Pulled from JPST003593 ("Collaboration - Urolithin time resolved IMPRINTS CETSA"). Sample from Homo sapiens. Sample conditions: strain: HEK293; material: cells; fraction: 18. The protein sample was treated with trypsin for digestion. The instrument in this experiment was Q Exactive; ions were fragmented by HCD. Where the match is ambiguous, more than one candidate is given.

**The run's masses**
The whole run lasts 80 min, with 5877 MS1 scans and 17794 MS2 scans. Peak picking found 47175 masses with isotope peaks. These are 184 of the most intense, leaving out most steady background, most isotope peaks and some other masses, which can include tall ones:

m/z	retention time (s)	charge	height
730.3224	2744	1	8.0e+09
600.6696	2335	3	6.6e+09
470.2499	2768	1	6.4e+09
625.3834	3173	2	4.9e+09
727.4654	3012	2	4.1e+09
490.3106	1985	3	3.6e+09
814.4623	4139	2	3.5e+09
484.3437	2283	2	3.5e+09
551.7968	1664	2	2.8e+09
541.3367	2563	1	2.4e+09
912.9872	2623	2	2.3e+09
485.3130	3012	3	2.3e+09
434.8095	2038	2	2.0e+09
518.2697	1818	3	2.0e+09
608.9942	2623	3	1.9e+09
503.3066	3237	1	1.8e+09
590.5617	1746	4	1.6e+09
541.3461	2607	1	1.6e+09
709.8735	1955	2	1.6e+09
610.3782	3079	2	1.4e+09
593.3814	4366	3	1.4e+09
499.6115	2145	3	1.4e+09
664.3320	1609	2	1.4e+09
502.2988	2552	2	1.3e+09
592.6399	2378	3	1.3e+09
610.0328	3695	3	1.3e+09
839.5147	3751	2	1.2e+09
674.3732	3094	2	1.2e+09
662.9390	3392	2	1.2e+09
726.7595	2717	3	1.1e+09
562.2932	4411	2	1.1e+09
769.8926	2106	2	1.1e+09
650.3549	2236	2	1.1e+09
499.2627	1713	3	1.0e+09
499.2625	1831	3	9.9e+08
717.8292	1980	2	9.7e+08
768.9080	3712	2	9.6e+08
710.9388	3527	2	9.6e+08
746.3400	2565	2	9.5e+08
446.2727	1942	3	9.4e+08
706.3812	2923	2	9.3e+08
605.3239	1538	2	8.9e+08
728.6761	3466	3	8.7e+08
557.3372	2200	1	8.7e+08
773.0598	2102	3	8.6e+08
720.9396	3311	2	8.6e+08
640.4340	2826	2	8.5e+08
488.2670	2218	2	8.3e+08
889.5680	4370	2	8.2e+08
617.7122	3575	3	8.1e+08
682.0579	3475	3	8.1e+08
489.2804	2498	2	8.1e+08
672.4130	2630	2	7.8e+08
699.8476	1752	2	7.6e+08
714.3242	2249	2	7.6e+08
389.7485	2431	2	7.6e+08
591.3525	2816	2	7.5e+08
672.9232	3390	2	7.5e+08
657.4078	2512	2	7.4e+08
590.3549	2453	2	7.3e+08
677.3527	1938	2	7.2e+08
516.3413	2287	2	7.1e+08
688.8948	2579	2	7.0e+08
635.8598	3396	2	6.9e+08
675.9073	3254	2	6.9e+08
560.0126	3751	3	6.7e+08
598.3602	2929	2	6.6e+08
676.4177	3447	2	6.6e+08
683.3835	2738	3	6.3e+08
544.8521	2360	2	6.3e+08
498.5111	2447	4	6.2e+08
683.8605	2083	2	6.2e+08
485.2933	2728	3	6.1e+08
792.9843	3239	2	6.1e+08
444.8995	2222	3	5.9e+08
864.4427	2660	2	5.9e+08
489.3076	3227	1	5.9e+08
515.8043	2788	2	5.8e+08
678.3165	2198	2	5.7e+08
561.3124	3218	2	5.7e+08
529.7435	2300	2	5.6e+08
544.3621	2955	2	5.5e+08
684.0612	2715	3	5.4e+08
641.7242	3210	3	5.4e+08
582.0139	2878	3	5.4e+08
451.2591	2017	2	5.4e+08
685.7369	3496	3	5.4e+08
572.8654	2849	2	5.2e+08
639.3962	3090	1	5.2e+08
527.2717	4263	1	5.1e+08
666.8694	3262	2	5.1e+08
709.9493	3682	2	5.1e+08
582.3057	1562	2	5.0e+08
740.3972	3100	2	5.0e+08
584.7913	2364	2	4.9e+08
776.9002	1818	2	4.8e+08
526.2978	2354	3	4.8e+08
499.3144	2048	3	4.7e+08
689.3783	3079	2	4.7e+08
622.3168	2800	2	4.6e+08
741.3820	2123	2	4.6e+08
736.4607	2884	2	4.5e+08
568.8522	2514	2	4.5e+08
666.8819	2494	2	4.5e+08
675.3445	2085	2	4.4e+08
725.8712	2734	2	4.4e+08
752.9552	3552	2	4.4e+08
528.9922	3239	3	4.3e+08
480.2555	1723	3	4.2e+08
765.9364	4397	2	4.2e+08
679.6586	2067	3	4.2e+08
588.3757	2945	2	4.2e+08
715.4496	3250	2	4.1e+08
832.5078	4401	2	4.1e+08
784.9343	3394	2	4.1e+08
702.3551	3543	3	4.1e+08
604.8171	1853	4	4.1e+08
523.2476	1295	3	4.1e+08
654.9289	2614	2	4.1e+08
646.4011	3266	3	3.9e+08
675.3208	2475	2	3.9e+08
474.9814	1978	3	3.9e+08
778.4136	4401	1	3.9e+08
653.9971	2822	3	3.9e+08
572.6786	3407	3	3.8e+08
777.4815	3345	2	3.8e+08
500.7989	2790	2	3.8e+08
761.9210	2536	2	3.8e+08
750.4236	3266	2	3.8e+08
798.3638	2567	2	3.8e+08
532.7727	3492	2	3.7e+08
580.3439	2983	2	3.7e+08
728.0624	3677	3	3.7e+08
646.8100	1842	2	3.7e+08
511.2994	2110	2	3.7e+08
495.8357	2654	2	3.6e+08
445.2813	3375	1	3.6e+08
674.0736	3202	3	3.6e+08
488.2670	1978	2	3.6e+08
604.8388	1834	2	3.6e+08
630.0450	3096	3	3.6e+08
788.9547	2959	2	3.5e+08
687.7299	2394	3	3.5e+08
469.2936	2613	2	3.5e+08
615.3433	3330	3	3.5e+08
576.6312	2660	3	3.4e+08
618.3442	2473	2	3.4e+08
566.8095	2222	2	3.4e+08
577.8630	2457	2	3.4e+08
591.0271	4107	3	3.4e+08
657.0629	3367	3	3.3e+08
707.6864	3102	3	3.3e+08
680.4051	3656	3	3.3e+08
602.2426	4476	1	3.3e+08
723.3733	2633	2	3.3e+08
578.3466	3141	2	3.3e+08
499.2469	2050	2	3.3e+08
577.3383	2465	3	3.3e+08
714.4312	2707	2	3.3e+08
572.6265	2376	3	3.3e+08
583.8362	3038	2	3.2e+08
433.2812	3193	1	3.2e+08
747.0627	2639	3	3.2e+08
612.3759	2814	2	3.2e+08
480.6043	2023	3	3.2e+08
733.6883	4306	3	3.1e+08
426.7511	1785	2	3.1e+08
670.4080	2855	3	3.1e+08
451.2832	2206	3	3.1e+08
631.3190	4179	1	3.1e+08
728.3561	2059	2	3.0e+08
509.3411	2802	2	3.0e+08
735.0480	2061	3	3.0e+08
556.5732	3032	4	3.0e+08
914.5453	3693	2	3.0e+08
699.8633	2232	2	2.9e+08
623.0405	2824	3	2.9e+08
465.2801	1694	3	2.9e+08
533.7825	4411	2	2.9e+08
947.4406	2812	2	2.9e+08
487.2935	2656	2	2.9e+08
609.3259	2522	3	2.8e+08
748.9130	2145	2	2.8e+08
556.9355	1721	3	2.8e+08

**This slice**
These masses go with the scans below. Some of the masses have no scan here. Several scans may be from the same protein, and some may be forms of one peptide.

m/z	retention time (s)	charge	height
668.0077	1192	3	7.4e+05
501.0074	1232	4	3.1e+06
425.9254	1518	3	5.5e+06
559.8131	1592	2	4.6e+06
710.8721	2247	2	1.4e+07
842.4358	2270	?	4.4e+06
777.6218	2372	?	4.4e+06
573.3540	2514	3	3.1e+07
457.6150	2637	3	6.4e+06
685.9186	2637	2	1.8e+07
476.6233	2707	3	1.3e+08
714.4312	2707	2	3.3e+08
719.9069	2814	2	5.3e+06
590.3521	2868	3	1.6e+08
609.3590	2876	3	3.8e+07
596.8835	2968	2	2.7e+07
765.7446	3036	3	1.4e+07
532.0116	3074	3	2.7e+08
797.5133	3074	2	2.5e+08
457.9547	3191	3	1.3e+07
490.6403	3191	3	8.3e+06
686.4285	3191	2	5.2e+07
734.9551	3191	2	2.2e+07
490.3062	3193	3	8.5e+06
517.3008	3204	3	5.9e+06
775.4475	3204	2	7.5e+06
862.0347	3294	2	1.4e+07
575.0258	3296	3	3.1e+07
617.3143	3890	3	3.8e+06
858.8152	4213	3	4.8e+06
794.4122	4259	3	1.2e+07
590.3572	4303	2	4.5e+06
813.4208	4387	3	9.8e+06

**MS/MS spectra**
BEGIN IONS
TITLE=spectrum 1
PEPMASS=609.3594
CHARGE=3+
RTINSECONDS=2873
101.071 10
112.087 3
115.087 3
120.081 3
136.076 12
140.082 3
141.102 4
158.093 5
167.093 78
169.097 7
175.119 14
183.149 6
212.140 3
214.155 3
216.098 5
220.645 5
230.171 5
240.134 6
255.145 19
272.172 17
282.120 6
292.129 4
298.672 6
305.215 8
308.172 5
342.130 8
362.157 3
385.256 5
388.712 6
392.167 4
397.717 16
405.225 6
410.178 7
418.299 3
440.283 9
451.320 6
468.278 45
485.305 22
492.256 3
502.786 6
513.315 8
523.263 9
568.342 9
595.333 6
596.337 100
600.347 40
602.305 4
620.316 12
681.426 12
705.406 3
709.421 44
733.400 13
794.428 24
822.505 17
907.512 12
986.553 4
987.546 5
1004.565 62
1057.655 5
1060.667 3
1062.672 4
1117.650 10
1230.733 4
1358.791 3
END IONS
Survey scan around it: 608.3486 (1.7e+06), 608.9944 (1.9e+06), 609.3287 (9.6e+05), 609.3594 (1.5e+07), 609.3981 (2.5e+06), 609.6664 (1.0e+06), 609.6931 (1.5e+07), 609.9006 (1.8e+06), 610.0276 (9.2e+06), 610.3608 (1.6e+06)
Proposed peptide: (+304.21)-YQILPLH(+57.02)SQIPR (90%)
Fragment matches:
Imm-Q	101.071
Imm-R-NH3	112.087
Imm-Y	136.076
y1-NH3+	158.093
y1+	175.119
internal SQ	216.098
y2-NH3+	255.145
y2+	272.172
internal H(+57.02)S	282.120
cleaved tag	305.215
internal LH(+57.02)	308.172
y3+	385.256
y6-H2O++	388.712
internal H(+57.02)SQ-H2O	392.167
y6++	397.717
internal PLH(+57.02)	405.225
internal H(+57.02)SQ	410.178
a1+	440.283
b1+	468.278
internal PLH(+57.02)S	492.256
y8++	502.786
y4+	513.315
internal LH(+57.02)SQ	523.263
a2+	568.342
b2+	596.337
y5+	600.347
internal PLH(+57.02)SQ	620.316
a3+	681.426
b3+	709.421
internal PLH(+57.02)SQI	733.400
y6+	794.428
b4+	822.505
y7+	907.512
y8-H2O+	986.553
y8-NH3+	987.546
y8+	1004.565
y9+	1117.650
y10+	1230.733
y11+	1358.791

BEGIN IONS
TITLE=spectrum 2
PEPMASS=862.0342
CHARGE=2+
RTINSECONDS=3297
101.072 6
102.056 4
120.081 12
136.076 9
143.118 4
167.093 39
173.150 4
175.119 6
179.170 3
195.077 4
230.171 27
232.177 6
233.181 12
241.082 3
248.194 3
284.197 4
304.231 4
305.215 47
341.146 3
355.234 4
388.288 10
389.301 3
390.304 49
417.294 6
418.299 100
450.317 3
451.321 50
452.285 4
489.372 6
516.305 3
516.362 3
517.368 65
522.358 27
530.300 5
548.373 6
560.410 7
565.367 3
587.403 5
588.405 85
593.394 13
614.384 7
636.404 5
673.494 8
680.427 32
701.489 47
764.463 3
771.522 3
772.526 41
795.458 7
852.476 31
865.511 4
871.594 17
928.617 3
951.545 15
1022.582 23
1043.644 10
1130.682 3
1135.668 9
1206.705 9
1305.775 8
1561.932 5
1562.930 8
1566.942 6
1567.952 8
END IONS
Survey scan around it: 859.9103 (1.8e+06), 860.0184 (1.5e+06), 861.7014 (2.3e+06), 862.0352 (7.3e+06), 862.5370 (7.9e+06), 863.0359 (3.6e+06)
Proposed peptide: (+304.21)-IVAIAVGDSAAK(+304.21) (99%)
Fragment matches:
internal VAI	284.197
cleaved tag	305.215
internal VAIA	355.234
a1+	390.304
b1+	418.299
y1+	451.321
a2+	489.372
b2+	517.368
y2+	522.358
a3+	560.410
b3+	588.405
y3+	593.394
a4+	673.494
y4+	680.427
b4+	701.489
b5+	772.526
y5+	795.458
y6+	852.476
b6+	871.594
b7+	928.617
y7+	951.545
y8+	1022.582
b8+	1043.644
b9+	1130.682
y9+	1135.668
y10+	1206.705
y11+	1305.775

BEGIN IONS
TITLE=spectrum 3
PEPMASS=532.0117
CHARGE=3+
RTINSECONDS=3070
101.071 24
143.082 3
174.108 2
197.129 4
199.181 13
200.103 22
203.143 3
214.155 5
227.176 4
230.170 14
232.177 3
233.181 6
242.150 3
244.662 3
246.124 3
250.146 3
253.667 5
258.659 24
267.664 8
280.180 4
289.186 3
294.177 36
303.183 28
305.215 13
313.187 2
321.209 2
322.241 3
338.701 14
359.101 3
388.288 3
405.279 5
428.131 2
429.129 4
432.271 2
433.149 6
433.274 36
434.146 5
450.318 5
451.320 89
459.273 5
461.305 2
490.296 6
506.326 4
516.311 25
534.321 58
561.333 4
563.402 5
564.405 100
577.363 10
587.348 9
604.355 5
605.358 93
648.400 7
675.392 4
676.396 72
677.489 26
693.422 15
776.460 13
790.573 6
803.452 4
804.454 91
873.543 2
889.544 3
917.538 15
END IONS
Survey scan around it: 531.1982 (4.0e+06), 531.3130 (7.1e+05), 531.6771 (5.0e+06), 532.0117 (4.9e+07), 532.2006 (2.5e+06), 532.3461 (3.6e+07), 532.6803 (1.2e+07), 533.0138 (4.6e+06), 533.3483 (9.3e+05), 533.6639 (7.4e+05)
Proposed peptide: (+304.21)-QTAAQLILK(+304.21) (99%)
Fragment matches:
Imm-Q	101.071
internal AA	143.082
internal LI-CO	199.181
internal AQ	200.103
internal QL-CO	214.155
internal LI	227.176
internal QL	242.150
cleaved tag	305.215
internal AQL	313.187
a1+	405.279
b1+	433.274
y1+	451.320
a2+	506.326
b2-H2O+	516.311
b2+	534.321
y2+	564.405
a3+	577.363
b3-H2O+	587.348
b3+	605.358
a4+	648.400
b4+	676.396
y3+	677.489
a5+	776.460
y4+	790.573
b5+	804.454
a6+	889.544
b6+	917.538

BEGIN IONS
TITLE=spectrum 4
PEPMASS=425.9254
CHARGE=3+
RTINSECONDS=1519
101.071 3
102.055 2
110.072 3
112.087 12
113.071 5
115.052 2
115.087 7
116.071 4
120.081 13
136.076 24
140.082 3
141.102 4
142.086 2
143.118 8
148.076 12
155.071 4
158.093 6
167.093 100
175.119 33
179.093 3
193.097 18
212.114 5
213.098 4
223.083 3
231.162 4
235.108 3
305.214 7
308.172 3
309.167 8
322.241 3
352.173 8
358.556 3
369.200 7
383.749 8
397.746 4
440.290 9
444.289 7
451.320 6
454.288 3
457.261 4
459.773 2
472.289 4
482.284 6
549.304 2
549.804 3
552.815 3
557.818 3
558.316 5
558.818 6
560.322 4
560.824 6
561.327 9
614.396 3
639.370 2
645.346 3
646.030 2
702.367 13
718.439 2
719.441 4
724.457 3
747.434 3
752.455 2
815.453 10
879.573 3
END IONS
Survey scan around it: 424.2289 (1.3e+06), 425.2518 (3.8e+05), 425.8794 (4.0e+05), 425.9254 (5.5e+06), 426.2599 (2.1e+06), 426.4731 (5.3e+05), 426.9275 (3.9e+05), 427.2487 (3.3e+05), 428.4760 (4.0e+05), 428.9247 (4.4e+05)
Proposed peptide: (+304.21)-RLGYIH(+57.02)R (90%)
Fragment matches:
Imm-H	110.072
Imm-R-NH3	112.087
Imm-Y	136.076
y1-NH3+	158.093
y1+	175.119
b1++	231.162
cleaved tag	305.214
y2-NH3+	352.173
y2+	369.200
b4++	397.746
b5++	454.288
y3+	482.284
b3-NH3+	614.396
y4+	645.346
y5+	702.367
y6+	815.453

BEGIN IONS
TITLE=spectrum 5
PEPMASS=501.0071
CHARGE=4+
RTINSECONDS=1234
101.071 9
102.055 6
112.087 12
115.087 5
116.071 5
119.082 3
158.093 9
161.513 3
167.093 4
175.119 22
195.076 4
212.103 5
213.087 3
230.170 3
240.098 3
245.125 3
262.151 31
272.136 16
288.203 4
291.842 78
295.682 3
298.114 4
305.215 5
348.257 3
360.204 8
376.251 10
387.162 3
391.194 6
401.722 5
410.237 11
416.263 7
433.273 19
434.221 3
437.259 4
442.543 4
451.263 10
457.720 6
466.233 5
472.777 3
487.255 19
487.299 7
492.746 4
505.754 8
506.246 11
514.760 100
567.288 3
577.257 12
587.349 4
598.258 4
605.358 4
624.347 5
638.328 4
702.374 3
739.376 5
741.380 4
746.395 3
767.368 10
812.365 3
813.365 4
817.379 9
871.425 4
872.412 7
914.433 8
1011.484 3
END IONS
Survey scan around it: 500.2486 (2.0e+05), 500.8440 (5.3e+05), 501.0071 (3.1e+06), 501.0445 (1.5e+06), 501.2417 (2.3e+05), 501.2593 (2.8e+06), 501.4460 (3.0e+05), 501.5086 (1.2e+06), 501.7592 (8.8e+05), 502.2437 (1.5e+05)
Proposed peptide: (+304.21)-AGPGDRDPPTRGEESR (99%)
Fragment matches:
Imm-E	102.055
Imm-R-NH3	112.087
y1-NH3+	158.093
y1+	175.119
internal GPG	212.103
internal DP	213.087
y6+++	245.125
y2+	262.151
internal DR	272.136
cleaved tag	305.215
a1+	348.257
b1+	376.251
internal DRD	387.162
y3+	391.194
b2+	433.273
y8-NH3++	457.720
y8++	466.233
b7++	487.255
y9-H2O++	505.754
y9-NH3++	506.246
y9++	514.760
y5+	577.257
b4+	587.349
internal PPTRGE	638.328
b5+	702.374
y7-NH3+	817.379
y8-NH3+	914.433
y9-NH3+	1011.484

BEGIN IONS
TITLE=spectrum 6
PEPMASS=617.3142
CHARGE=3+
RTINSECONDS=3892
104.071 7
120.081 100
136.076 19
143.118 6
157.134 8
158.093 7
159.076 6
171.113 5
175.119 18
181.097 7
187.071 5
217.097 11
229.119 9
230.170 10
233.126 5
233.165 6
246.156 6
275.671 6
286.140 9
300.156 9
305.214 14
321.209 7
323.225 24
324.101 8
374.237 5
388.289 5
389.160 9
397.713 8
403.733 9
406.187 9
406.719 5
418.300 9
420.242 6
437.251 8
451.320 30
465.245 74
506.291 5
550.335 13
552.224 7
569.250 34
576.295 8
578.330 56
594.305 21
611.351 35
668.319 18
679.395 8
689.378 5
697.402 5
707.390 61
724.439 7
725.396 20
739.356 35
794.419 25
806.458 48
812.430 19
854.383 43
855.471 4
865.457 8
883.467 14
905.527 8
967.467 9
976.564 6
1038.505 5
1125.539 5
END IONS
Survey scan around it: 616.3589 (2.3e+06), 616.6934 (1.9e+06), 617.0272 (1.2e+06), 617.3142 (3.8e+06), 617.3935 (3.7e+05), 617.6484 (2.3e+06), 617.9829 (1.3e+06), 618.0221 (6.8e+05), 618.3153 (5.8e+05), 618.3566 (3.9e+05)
Proposed peptide: (+304.21)-C(+57.02)IFSAIDAVYC(+57.02)AR (99%)
Fragment matches:
Imm-F	120.081
Imm-Y	136.076
internal AV-CO	143.118
y1-NH3+	158.093
internal SA	159.076
internal AV	171.113
y1+	175.119
internal DA	187.071
internal ID	229.119
y2+	246.156
internal DAV	286.140
internal AID	300.156
cleaved tag	305.214
internal YC(+57.02)	324.101
y3-NH3+	389.160
y3+	406.187
a1+	437.251
b1+	465.245
a2+	550.335
y4-NH3+	552.224
y4+	569.250
b2+	578.330
y5+	668.319
a3+	697.402
b3-H2O+	707.390
b3+	725.396
y6+	739.356
b4-H2O+	794.419
b4+	812.430
y7+	854.383
a5+	855.471
b5-H2O+	865.457
b5+	883.467
y8+	967.467
y9+	1038.505
y10+	1125.539

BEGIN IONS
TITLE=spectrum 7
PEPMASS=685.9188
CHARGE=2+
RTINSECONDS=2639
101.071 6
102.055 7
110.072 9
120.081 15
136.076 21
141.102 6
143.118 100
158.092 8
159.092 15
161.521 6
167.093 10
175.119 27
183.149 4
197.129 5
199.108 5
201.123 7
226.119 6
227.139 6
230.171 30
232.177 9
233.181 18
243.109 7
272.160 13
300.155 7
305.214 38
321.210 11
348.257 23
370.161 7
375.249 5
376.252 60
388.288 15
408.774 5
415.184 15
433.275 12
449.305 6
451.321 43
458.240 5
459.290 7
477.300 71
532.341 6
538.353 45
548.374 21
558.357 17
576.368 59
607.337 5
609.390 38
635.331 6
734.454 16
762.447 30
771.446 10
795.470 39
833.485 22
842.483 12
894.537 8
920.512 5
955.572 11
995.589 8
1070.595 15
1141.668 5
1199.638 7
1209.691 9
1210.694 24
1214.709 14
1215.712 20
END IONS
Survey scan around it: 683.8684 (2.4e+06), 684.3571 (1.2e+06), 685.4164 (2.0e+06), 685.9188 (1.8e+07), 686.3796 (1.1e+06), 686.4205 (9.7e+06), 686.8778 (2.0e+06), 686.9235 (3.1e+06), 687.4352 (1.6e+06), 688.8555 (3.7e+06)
Proposed peptide: (+304.21)-ATVWASK(+304.21) (99%)
Fragment matches:
Imm-W	159.092
internal TV	201.123
cleaved tag	305.214
a1+	348.257
b1+	376.252
a2+	449.305
y1+	451.321
internal TVWA	458.240
b2-H2O+	459.290
b2+	477.300
y2+	538.353
a3+	548.374
b3-H2O+	558.357
b3+	576.368
y3+	609.390
a4+	734.454
b4+	762.447
y4+	795.470
b5+	833.485
y5+	894.537
b6+	920.512
y6+	995.589

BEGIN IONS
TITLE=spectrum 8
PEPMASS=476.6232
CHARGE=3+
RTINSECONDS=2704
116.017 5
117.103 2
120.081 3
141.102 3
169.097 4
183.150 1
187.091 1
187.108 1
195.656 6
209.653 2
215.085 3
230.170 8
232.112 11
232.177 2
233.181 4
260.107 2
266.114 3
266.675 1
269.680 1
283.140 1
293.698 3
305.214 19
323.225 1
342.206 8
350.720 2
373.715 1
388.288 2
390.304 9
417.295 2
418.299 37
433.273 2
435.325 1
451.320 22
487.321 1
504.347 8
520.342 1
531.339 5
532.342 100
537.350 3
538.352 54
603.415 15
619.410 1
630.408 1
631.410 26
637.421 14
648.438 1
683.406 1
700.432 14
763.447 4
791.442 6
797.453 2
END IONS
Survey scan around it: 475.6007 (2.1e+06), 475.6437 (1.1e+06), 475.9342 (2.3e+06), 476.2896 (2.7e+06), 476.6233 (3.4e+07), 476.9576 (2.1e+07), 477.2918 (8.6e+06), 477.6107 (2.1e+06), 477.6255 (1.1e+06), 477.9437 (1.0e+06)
Proposed peptide: (+304.21)-LNVC(+57.02)VSK(+304.21) (99%)
Fragment matches:
internal VS-H2O	169.097
internal VS	187.108
internal VC(+57.02)-CO	232.112
internal VC(+57.02)	260.107
y2++	269.680
cleaved tag	305.214
a1+	390.304
b1+	418.299
y1+	451.320
a2+	504.347
y2-H2O+	520.342
b2+	532.342
y2+	538.352
a3+	603.415
y3-H2O+	619.410
b3+	631.410
y3+	637.421
a4+	763.447
b4+	791.442
y4+	797.453

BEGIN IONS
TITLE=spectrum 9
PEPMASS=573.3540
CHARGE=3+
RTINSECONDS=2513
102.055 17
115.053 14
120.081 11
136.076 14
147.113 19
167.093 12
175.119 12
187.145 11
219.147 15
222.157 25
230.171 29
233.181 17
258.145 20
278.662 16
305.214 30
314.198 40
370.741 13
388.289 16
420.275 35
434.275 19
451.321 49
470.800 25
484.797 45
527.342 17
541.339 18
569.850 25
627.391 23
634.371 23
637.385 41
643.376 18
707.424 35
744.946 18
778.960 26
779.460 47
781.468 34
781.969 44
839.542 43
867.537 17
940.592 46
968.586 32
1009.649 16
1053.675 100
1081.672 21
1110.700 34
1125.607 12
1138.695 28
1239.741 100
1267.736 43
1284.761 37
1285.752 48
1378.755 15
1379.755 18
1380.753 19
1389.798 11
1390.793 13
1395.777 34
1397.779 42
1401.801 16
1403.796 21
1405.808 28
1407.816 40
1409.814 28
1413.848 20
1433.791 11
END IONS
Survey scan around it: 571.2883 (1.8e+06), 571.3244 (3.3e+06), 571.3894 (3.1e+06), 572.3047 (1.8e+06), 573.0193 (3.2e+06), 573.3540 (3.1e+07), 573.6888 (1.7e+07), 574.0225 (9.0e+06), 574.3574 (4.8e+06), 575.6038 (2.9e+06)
Proposed peptide: (+304.21)-IHQLALTGEK(+304.21) (70%)
Fragment matches:
Imm-E	102.055
cleaved tag	305.214
b5++	434.275
y1+	451.321
b7++	541.339
b8++	569.850
b9++	634.371
y3+	637.385
a5+	839.542
b5+	867.537
a7+	1053.675
b7+	1081.672
a8+	1110.700
b8+	1138.695
a9+	1239.741
b9+	1267.736

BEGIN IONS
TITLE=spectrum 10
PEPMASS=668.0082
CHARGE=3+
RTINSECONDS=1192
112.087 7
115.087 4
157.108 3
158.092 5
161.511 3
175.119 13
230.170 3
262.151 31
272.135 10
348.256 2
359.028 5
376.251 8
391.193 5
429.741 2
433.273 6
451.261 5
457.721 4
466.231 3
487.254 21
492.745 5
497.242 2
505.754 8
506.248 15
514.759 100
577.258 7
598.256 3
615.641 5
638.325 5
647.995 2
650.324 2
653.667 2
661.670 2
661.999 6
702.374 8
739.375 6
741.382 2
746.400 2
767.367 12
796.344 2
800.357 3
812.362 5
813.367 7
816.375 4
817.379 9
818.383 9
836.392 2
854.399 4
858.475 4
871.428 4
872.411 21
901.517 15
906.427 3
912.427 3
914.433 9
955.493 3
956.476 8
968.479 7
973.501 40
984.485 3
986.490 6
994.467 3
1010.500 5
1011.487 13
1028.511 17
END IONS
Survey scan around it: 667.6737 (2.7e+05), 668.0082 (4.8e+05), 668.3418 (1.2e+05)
Proposed peptide: (+304.21)-AGPGDRDPPTRGEESR picked at isotope +1 (99%)
Fragment matches:
Imm-R-NH3	112.087
y1-H2O+	157.108
y1-NH3+	158.092
y1+	175.119
y2+	262.151
internal DR	272.135
a1+	348.256
b1+	376.251
y3+	391.193
b6++	429.741
b2+	433.273
y8-NH3++	457.721
y8++	466.231
b7++	487.254
y9-H2O++	505.754
y9-NH3++	506.248
y9++	514.759
y5+	577.258
internal PPTRGE	638.325
y11++	650.324
parent-H2O+++	661.670
parent-NH3+++	661.999
b5+	702.374
y7-NH3+	817.379
y7-NH3+ M+1	818.383
b6+	858.475
y8-NH3+	914.433
b7-H2O+	955.493
b7-NH3+	956.476
b7+	973.501
y9-H2O+	1010.500
y9-NH3+	1011.487
y9+	1028.511

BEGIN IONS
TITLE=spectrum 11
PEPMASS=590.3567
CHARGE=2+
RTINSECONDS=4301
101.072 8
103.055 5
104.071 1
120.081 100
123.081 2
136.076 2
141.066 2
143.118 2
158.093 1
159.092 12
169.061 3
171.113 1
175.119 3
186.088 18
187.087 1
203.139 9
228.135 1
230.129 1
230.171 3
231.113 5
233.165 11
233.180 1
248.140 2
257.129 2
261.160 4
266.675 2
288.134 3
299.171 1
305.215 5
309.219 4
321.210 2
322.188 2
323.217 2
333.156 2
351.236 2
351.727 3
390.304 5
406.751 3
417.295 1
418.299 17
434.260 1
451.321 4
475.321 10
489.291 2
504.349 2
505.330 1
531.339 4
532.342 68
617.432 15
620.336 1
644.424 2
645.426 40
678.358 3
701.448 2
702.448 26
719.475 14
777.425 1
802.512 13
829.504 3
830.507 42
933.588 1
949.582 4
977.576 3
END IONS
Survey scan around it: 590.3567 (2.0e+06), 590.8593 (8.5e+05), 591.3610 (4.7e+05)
Proposed peptide: (+304.21)-LGGIGQFLA (99%)
Fragment matches:
Imm-Q	101.072
Imm-F	120.081
internal GI-CO	143.118
internal GQ-CO	158.093
internal GI	171.113
internal GQ	186.088
y2+	203.139
internal GGI	228.135
internal FL-CO	233.165
internal FL	261.160
internal IGQ	299.171
cleaved tag	305.215
internal GQF	333.156
a1+	390.304
b1+	418.299
b2+	475.321
a3+	504.349
b3+	532.342
a4+	617.432
b4+	645.426
b5+	702.448
a6+	802.512
b6+	830.507
a7+	949.582
b7+	977.576

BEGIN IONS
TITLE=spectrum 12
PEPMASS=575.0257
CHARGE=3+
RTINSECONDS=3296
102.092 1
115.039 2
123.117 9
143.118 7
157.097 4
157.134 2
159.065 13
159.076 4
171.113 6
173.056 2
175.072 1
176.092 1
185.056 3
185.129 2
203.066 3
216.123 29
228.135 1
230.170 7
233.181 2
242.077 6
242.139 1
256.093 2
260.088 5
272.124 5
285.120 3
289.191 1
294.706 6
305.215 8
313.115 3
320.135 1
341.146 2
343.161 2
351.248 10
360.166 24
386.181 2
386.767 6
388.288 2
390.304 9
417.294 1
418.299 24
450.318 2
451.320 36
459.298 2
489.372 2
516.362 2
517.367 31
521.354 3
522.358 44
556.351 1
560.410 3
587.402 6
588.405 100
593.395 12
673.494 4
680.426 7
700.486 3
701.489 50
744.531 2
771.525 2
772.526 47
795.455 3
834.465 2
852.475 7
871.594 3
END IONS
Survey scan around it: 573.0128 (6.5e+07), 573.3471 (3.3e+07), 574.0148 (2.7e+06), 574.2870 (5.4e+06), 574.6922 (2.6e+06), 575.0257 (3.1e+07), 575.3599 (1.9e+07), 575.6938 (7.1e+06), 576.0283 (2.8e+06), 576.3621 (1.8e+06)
The same neutral mass as scan 2, at another charge and at about the same time. Recurring here: scan 2's b5+, b6+, y1+, y2+, y3+, y4+, y5+ and y6+.
Proposed peptide: (+304.21)-IVAIAVGDSAAK(+304.21) (99%)
Fragment matches:
internal VA-CO	143.118
internal VG	157.097
internal AI-CO	157.134
internal SA	159.076
internal VA	171.113
internal GD	173.056
internal DS-CO	175.072
internal DS-H2O	185.056
internal AI	185.129
internal DS	203.066
internal AVG	228.135
internal GDS-H2O	242.077
internal GDS	260.088
internal VGD	272.124
cleaved tag	305.215
internal AVGD	343.161
a1+	390.304
b1+	418.299
y1+	451.320
a2+	489.372
b2+	517.367
y2+	522.358
a3+	560.410
b3+	588.405
y3+	593.395
a4+	673.494
y4+	680.426
b4+	701.489
a5+	744.531
b5+	772.526
y5+	795.455
y6-H2O+	834.465
y6+	852.475
b6+	871.594

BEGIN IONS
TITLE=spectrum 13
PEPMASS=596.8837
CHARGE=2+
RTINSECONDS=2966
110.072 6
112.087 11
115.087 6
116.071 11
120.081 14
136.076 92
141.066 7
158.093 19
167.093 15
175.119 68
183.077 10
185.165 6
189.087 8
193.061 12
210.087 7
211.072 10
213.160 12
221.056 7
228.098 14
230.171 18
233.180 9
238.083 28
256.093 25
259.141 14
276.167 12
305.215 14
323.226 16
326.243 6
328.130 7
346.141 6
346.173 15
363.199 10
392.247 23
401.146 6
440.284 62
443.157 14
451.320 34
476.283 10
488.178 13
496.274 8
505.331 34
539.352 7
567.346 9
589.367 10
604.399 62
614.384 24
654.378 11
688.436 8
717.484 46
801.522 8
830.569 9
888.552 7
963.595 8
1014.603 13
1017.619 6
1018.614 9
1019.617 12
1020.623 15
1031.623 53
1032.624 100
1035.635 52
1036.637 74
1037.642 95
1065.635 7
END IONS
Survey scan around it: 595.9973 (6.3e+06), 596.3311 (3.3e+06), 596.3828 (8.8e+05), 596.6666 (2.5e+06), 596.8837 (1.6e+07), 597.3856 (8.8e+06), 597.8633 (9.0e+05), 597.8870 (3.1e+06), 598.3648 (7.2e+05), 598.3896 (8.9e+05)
Proposed peptide: (+304.21)-SIVLLSTR (99%)
Fragment matches:
Imm-R-NH3	112.087
y1-NH3+	158.093
y1+	175.119
y2-NH3+	259.141
y2+	276.167
cleaved tag	305.215
internal IVL	326.243
y3-NH3+	346.173
y3+	363.199
b1+	392.247
y4+	476.283
b2+	505.331
y5+	589.367
b3+	604.399
y6+	688.436
b4+	717.484
y7+	801.522
b5+	830.569

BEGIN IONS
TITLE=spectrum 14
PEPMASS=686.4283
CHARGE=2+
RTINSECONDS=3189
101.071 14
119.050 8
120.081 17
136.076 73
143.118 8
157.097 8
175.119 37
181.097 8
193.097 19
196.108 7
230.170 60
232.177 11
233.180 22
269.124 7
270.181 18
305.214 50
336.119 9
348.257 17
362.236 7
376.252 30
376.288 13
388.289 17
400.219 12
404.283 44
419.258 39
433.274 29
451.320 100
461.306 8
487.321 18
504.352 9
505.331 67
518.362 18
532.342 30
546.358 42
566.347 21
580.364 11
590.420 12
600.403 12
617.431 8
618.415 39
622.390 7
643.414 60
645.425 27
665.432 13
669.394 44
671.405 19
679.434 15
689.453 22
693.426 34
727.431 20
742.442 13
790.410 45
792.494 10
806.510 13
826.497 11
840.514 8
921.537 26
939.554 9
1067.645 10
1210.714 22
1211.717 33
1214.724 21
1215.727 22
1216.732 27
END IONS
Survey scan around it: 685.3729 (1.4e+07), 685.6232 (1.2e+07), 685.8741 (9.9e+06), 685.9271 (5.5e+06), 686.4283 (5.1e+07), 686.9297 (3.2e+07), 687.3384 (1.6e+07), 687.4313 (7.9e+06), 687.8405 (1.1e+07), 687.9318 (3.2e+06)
Proposed peptide: (+304.21)-AGLFIDK(+304.21) (99%)
Fragment matches:
Imm-F	120.081
cleaved tag	305.214
a1+	348.257
b1+	376.252
b2+	433.274
y1+	451.320
a3+	518.362
b3+	546.358
y2+	566.347
a4+	665.432
y3+	679.434
b4+	693.426
b5+	806.510
y4+	826.497
b6+	921.537

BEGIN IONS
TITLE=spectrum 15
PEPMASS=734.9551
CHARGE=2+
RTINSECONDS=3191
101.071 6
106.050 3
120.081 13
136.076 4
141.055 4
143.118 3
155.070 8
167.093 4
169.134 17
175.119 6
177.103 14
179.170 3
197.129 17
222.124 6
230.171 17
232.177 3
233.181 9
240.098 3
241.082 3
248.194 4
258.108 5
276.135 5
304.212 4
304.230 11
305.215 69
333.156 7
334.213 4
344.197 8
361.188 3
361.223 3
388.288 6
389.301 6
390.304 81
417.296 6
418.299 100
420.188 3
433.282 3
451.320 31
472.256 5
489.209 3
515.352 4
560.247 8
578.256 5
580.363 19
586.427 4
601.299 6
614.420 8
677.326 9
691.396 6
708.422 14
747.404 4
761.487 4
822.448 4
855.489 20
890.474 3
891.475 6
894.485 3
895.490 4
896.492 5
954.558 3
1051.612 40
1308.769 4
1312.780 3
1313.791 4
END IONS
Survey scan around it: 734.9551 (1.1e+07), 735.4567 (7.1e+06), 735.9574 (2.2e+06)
Proposed peptide: (+304.21)-IPVFQEK(+304.21) (99%)
Fragment matches:
Imm-Q	101.071
Imm-F	120.081
internal PV-CO	169.134
internal PV	197.129
internal QE-H2O	240.098
internal QE	258.108
internal FQ	276.135
cleaved tag	305.215
internal PVF	344.197
a1+	390.304
b1+	418.299
y1+	451.320
internal PVFQ	472.256
b2+	515.352
y2+	580.363
a3+	586.427
internal PVFQE	601.299
b3+	614.420
y3-NH3+	691.396
y3+	708.422
b4+	761.487
y4+	855.489
y5+	954.558
y6+	1051.612

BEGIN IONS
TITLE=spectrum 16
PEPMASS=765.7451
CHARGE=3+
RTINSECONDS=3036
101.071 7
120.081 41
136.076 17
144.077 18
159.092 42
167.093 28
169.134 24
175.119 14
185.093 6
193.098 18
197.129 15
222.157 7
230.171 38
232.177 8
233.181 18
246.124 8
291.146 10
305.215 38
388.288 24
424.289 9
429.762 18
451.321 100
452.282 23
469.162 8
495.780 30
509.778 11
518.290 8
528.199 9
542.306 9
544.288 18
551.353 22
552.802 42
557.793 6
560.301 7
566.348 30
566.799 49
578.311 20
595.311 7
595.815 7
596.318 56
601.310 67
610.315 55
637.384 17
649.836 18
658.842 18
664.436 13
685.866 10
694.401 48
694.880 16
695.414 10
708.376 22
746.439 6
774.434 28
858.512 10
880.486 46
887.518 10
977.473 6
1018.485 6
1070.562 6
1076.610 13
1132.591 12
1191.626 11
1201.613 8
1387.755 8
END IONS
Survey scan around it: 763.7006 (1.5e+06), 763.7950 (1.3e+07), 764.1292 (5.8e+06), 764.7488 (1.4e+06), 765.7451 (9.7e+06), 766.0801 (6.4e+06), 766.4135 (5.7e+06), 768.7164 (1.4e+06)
Proposed peptide: (+304.21)-FVIH(+57.02)C(+57.02)NSPVWGADK(+304.21) (90%)
Fragment matches:
Imm-F	120.081
Imm-W	159.092
internal PV-CO	169.134
internal SP	185.093
internal PV	197.129
cleaved tag	305.215
a1+	424.289
b4++	429.762
y1+	451.321
b1+	452.282
internal H(+57.02)C(+57.02)N	469.162
b5++	509.778
b2+	551.353
b6-H2O++	557.793
y2+	566.348
b6++	566.799
b7-H2O++	601.310
b7++	610.315
y3+	637.384
b8-H2O++	649.836
b8++	658.842
b3+	664.436
y4+	694.401
b9++	708.376
b4+	858.512
y5+	880.486
y7+	1076.610
b6+	1132.591
b7-H2O+	1201.613

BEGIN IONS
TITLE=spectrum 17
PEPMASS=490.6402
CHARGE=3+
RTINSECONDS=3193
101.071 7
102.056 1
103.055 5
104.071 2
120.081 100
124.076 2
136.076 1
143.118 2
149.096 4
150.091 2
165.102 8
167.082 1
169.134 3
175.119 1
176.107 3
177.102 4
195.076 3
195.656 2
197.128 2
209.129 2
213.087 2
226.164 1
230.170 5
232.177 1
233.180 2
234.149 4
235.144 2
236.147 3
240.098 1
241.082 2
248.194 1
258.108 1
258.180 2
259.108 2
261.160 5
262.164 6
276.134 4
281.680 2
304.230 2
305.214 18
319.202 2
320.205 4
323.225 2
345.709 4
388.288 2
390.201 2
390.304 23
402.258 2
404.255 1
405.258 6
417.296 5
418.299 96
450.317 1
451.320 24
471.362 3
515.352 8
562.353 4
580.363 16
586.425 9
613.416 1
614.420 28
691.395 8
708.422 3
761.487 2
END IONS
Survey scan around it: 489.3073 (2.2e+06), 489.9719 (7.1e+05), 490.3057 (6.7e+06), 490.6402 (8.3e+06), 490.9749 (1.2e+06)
Proposed peptide: (+304.21)-IPVFQEK(+304.21) picked at isotope +1 (99%)
Fragment matches:
Imm-Q	101.071
Imm-E	102.056
Imm-F	120.081
internal PV-CO	169.134
internal PV	197.128
y1++	226.164
internal QE-H2O	240.098
internal QE	258.108
internal FQ	276.134
y2-H2O++	281.680
cleaved tag	305.214
y3-H2O++	345.709
a1+	390.304
b1+	418.299
y1+	451.320
b2+	515.352
y2-H2O+	562.353
y2+	580.363
a3+	586.425
b3+	614.420
y3-NH3+	691.395
y3+	708.422
b4+	761.487

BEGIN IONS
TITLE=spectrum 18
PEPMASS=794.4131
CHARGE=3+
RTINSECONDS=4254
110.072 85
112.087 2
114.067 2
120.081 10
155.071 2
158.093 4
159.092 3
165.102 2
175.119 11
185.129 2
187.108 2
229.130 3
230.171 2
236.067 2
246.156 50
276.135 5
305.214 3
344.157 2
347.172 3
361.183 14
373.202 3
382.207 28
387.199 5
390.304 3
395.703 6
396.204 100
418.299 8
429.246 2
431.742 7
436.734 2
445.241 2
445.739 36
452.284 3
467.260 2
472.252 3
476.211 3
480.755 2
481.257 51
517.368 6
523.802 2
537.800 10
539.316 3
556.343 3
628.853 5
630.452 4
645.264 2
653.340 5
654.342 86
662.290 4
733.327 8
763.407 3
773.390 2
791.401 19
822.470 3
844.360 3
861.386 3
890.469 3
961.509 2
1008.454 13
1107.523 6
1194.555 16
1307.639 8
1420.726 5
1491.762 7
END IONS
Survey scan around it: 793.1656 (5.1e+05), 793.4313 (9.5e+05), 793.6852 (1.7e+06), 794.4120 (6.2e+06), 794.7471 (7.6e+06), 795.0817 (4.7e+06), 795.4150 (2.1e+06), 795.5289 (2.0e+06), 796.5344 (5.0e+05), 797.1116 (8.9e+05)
Proposed peptide: (+304.21)-FSDHVALLSVFQAWDDAR (99%)
Fragment matches:
Imm-H	110.072
Imm-R-NH3	112.087
Imm-F	120.081
y1-NH3+	158.093
Imm-W	159.092
y1+	175.119
internal AL	185.129
internal SV	187.108
y2-NH3+	229.130
y2+	246.156
internal FQ	276.135
cleaved tag	305.214
y3-NH3+	344.157
internal FQA	347.172
y3+	361.183
b4-H2O++	387.199
b4++	396.204
b5-H2O++	436.734
b5++	445.739
b1+	452.284
b6-H2O++	472.252
y4+	476.211
b6++	481.257
b7++	537.800
b2+	539.316
b9-H2O++	628.853
y5-NH3+	645.264
b3+	654.342
y5+	662.290
y6+	733.327
a4+	763.407
b4-H2O+	773.390
b4+	791.401
y7-NH3+	844.360
y7+	861.386
b5+	890.469
b6+	961.509
y8+	1008.454
y9+	1107.523
y10+	1194.555
y11+	1307.639
y12+	1420.726
y13+	1491.762

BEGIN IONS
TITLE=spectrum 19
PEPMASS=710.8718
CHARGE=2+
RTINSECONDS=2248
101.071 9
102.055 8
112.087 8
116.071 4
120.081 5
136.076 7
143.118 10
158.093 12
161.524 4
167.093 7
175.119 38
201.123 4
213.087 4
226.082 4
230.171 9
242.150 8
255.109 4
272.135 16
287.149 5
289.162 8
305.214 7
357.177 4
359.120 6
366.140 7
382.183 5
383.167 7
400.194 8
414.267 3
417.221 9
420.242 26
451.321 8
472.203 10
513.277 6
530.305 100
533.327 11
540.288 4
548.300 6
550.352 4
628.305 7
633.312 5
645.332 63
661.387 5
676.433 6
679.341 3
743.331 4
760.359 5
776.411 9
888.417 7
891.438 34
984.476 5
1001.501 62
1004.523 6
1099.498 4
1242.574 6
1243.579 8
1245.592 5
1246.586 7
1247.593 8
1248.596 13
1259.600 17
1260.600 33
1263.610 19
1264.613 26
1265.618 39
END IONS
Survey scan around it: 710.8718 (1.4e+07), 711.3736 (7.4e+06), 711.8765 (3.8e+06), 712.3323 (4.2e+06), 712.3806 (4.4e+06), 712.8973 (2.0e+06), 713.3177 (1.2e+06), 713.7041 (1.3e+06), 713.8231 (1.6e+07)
Proposed peptide: (+304.21)-DLQDDIQNR (99%)
Fragment matches:
Imm-Q	101.071
Imm-R-NH3	112.087
y1-NH3+	158.093
y1+	175.119
internal LQ	242.150
y2-NH3+	272.135
y2+	289.162
cleaved tag	305.214
internal LQD	357.177
internal QDD	359.120
y3-NH3+	400.194
y3+	417.221
b1+	420.242
internal LQDD	472.203
y4-NH3+	513.277
y4+	530.305
b2+	533.327
y5-NH3+	628.305
y5+	645.332
b3+	661.387
y6-NH3+	743.331
y6+	760.359
b4+	776.411
y7+	888.417
b5+	891.438
y8-NH3+	984.476
y8+	1001.501
b6+	1004.523

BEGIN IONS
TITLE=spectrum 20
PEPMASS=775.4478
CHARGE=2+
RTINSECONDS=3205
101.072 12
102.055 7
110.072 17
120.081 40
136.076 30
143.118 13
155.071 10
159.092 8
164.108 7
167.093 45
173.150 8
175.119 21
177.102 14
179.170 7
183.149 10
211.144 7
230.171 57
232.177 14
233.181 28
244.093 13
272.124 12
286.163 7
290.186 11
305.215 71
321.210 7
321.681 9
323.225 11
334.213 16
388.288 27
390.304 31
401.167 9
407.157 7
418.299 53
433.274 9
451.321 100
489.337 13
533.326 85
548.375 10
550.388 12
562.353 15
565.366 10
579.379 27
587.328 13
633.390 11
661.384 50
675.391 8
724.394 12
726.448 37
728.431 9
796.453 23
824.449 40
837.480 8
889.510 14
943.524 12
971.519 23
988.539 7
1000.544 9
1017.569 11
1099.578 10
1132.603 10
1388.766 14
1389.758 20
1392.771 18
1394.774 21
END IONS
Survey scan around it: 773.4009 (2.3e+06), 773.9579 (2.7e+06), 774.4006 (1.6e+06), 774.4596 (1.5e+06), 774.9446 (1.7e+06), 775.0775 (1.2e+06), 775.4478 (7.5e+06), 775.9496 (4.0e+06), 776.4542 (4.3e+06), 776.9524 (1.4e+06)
Proposed peptide: (+304.21)-LN(+0.98)QYFQK(+304.21) (99%)
Fragment matches:
Imm-Q	101.072
Imm-F	120.081
Imm-Y	136.076
internal N(+0.98)Q	244.093
cleaved tag	305.215
a1+	390.304
internal N(+0.98)QY	407.157
b1+	418.299
y1+	451.321
b2+	533.326
y2-NH3+	562.353
y2+	579.379
a3+	633.390
b3+	661.384
y3+	726.448
a4+	796.453
b4+	824.449
y4+	889.510
a5+	943.524
b5+	971.519
y5-NH3+	1000.544
y5+	1017.569
b6+	1099.578
y6+	1132.603

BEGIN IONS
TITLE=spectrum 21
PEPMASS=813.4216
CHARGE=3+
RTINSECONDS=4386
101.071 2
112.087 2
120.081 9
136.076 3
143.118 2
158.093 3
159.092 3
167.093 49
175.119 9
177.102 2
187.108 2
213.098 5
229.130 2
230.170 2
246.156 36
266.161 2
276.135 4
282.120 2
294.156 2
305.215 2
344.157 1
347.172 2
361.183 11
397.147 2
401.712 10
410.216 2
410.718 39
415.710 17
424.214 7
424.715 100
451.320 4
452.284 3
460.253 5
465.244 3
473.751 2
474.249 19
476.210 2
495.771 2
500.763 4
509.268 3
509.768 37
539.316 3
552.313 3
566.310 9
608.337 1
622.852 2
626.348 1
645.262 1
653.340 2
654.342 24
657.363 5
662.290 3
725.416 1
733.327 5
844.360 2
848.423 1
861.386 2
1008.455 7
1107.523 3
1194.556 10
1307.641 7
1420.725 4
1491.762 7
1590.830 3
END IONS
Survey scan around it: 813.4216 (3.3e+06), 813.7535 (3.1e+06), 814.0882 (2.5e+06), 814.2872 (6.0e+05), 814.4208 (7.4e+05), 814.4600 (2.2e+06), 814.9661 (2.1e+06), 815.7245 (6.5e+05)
Relative to scan 18, the neutral mass is about 57.03 Da heavier. Recurring here: scan 18's y6+, y7+, y8+, y9+, y10+, y11+, y12+ and y13+. Shifted by that mass, divided by the ion's charge: that scan's b4+ to 848.423, b4++ to 424.715, b5++ to 474.249, b6++ to 509.768, b7++ to 566.310.
Proposed peptide: (+304.21)-FSDH(+57.02)VALLSVFQAWDDAR (90%)
Fragment matches:
Imm-Q	101.071
Imm-R-NH3	112.087
Imm-F	120.081
y1-NH3+	158.093
Imm-W	159.092
y1+	175.119
internal SV	187.108
y2-NH3+	229.130
y2+	246.156
internal H(+57.02)V-CO	266.161
internal FQ	276.135
internal H(+57.02)V	294.156
cleaved tag	305.215
y3-NH3+	344.157
internal FQA	347.172
y3+	361.183
internal SDH(+57.02)	397.147
b4-H2O++	415.710
b4++	424.715
b1+	452.284
b5-H2O++	465.244
b5++	474.249
y4+	476.210
b6-H2O++	500.763
b6++	509.768
b2+	539.316
b7++	566.310
b8++	622.852
a3+	626.348
y5-NH3+	645.262
b3+	654.342
b9-H2O++	657.363
y5+	662.290
y6+	733.327
y7-NH3+	844.360
b4+	848.423
y7+	861.386
y8+	1008.455
y9+	1107.523
y10+	1194.556
y11+	1307.641
y12+	1420.725
y13+	1491.762
y14+	1590.830

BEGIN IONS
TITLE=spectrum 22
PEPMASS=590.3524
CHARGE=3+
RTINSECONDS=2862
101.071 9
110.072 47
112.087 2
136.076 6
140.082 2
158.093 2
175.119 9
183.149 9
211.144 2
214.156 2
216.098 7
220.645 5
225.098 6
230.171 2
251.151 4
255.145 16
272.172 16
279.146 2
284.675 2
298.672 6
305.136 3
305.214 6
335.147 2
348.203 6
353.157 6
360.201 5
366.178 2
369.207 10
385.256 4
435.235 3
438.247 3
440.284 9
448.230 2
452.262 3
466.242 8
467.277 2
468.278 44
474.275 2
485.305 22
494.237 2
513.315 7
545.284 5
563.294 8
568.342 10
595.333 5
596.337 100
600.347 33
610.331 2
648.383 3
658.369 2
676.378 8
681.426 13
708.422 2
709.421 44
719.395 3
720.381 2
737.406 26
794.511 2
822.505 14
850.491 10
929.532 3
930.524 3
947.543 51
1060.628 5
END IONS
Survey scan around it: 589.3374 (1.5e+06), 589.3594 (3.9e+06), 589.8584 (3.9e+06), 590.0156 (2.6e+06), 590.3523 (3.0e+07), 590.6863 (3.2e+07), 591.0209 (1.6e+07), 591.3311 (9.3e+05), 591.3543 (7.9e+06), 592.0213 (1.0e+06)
Relative to scan 1, this peptide measures about 57.02 Da lighter. The peaks in common include that scan's b2+, b3+, b4+, y1+, y2+, y3+, y4+ and y5+. Shifted by that mass, divided by the ion's charge: that scan's y6+ to 737.406, y6++ to 369.207, y7+ to 850.491, y8+ to 947.543, y8++ to 474.275.
Proposed peptide: (+304.21)-YQILPLHSQIPR (99%)
Fragment matches:
Imm-Q	101.071
Imm-H	110.072
Imm-R-NH3	112.087
Imm-Y	136.076
y1-NH3+	158.093
y1+	175.119
internal LP-CO	183.149
internal LP	211.144
internal SQ	216.098
internal HS	225.098
internal LH	251.151
y2-NH3+	255.145
y2+	272.172
cleaved tag	305.214
internal HSQ-H2O	335.147
internal PLH	348.203
internal HSQ	353.157
y6-H2O++	360.201
y6++	369.207
y3+	385.256
internal PLHS	435.235
a1+	440.284
internal LHSQ	466.242
b1+	468.278
y8++	474.275
y4+	513.315
internal PLHSQ	563.294
a2+	568.342
b2+	596.337
y5+	600.347
internal PLHSQI	676.378
a3+	681.426
b3+	709.421
y6-H2O+	719.395
y6-NH3+	720.381
y6+	737.406
a4+	794.511
b4+	822.505
y7+	850.491
y8-H2O+	929.532
y8-NH3+	930.524
y8+	947.543
y9+	1060.628

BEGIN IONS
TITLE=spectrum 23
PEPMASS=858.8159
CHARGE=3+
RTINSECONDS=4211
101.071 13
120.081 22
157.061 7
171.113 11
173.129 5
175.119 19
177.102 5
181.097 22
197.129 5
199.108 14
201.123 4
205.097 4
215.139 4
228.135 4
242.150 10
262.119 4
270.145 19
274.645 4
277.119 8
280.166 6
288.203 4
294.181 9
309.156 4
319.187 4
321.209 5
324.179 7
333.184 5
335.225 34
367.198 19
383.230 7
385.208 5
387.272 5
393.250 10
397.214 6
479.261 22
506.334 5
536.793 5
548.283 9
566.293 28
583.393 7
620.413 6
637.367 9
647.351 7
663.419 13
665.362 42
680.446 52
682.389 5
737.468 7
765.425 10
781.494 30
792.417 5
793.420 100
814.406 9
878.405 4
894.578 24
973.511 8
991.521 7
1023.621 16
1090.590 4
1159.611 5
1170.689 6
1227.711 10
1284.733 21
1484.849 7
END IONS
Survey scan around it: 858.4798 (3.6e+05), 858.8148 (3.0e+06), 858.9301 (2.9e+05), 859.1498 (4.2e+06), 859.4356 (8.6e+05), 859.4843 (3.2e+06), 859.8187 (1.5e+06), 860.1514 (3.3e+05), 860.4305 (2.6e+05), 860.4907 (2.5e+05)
Proposed peptide: unidentified

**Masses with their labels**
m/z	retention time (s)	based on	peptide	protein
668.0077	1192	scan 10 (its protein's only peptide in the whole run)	(+304.21)-AGPGDRDPPTRGEESR picked at isotope +1	FXR2 (rests on one peptide)
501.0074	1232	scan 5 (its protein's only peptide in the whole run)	(+304.21)-AGPGDRDPPTRGEESR	FXR2 (rests on one peptide)
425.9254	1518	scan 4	(+304.21)-RLGYIH(+57.02)R	DHX9
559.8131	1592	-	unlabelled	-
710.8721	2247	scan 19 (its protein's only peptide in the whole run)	(+304.21)-DLQDDIQNR	MACF1 (rests on one peptide)
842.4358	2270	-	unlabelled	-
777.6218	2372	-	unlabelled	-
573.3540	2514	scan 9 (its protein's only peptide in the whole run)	(+304.21)-IHQLALTGEK(+304.21) (uncertain)	GPR108, if the peptide is right (rests on one peptide)
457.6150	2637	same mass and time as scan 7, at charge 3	(+304.21)-ATVWASK(+304.21)	DHX9
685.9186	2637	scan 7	(+304.21)-ATVWASK(+304.21)	DHX9
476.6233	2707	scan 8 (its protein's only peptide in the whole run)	(+304.21)-LNVC(+57.02)VSK(+304.21)	HNRNPLL (or a close relative) (rests on one peptide)
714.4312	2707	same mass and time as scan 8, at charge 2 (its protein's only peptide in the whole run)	(+304.21)-LNVC(+57.02)VSK(+304.21)	HNRNPLL (or a close relative) (rests on one peptide)
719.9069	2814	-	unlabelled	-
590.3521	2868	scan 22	(+304.21)-YQILPLHSQIPR	DHX9
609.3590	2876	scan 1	(+304.21)-YQILPLH(+57.02)SQIPR	DHX9
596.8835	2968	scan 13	(+304.21)-SIVLLSTR	CEMIP2
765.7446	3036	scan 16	(+304.21)-FVIH(+57.02)C(+57.02)NSPVWGADK(+304.21)	MACROH2A1
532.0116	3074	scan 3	(+304.21)-QTAAQLILK(+304.21)	MACROH2A1
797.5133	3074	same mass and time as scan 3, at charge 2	(+304.21)-QTAAQLILK(+304.21)	MACROH2A1
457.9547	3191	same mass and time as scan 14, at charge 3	(+304.21)-AGLFIDK(+304.21)	CEMIP2
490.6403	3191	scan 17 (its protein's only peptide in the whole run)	(+304.21)-IPVFQEK(+304.21) picked at isotope +1	MOXD1 (rests on one peptide)
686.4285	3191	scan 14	(+304.21)-AGLFIDK(+304.21)	CEMIP2
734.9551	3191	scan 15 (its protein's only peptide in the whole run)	(+304.21)-IPVFQEK(+304.21)	MOXD1 (rests on one peptide)
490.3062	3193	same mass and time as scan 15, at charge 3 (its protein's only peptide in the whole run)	(+304.21)-IPVFQEK(+304.21)	MOXD1 (rests on one peptide)
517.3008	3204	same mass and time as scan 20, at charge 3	(+304.21)-LN(+0.98)QYFQK(+304.21)	DHX9
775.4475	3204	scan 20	(+304.21)-LN(+0.98)QYFQK(+304.21)	DHX9
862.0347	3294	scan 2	(+304.21)-IVAIAVGDSAAK(+304.21)	CEMIP2
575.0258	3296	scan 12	(+304.21)-IVAIAVGDSAAK(+304.21)	CEMIP2
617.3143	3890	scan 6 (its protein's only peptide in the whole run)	(+304.21)-C(+57.02)IFSAIDAVYC(+57.02)AR	THOC2 (rests on one peptide)
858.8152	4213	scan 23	unlabelled	-
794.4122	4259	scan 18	(+304.21)-FSDHVALLSVFQAWDDAR	DHX9
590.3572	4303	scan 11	(+304.21)-LGGIGQFLA	DHX9
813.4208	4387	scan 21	(+304.21)-FSDH(+57.02)VALLSVFQAWDDAR	DHX9

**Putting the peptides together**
- Scans 1, 4, 7, 11, 18, 20, 21 and 22: 6 peptides of ATP-dependent RNA helicase A (DHX9, Q08211). These scans cover residues 185-191, 681-692, 749-755, 810-818, 899-905 and 912-929 of its 1270 residues.
- Scans 2, 12, 13 and 14: 3 peptides of Cell surface hyaluronidase CEMIP2 (CEMIP2, Q9UHN6). These scans cover residues 309-320, 727-733 and 1285-1292 of its 1383 residues.
- Scans 3 and 16: 2 peptides of Core histone macro-H2A.1 (MACROH2A1, O75367). These scans cover residues 269-282 and 321-329 of its 369 residues.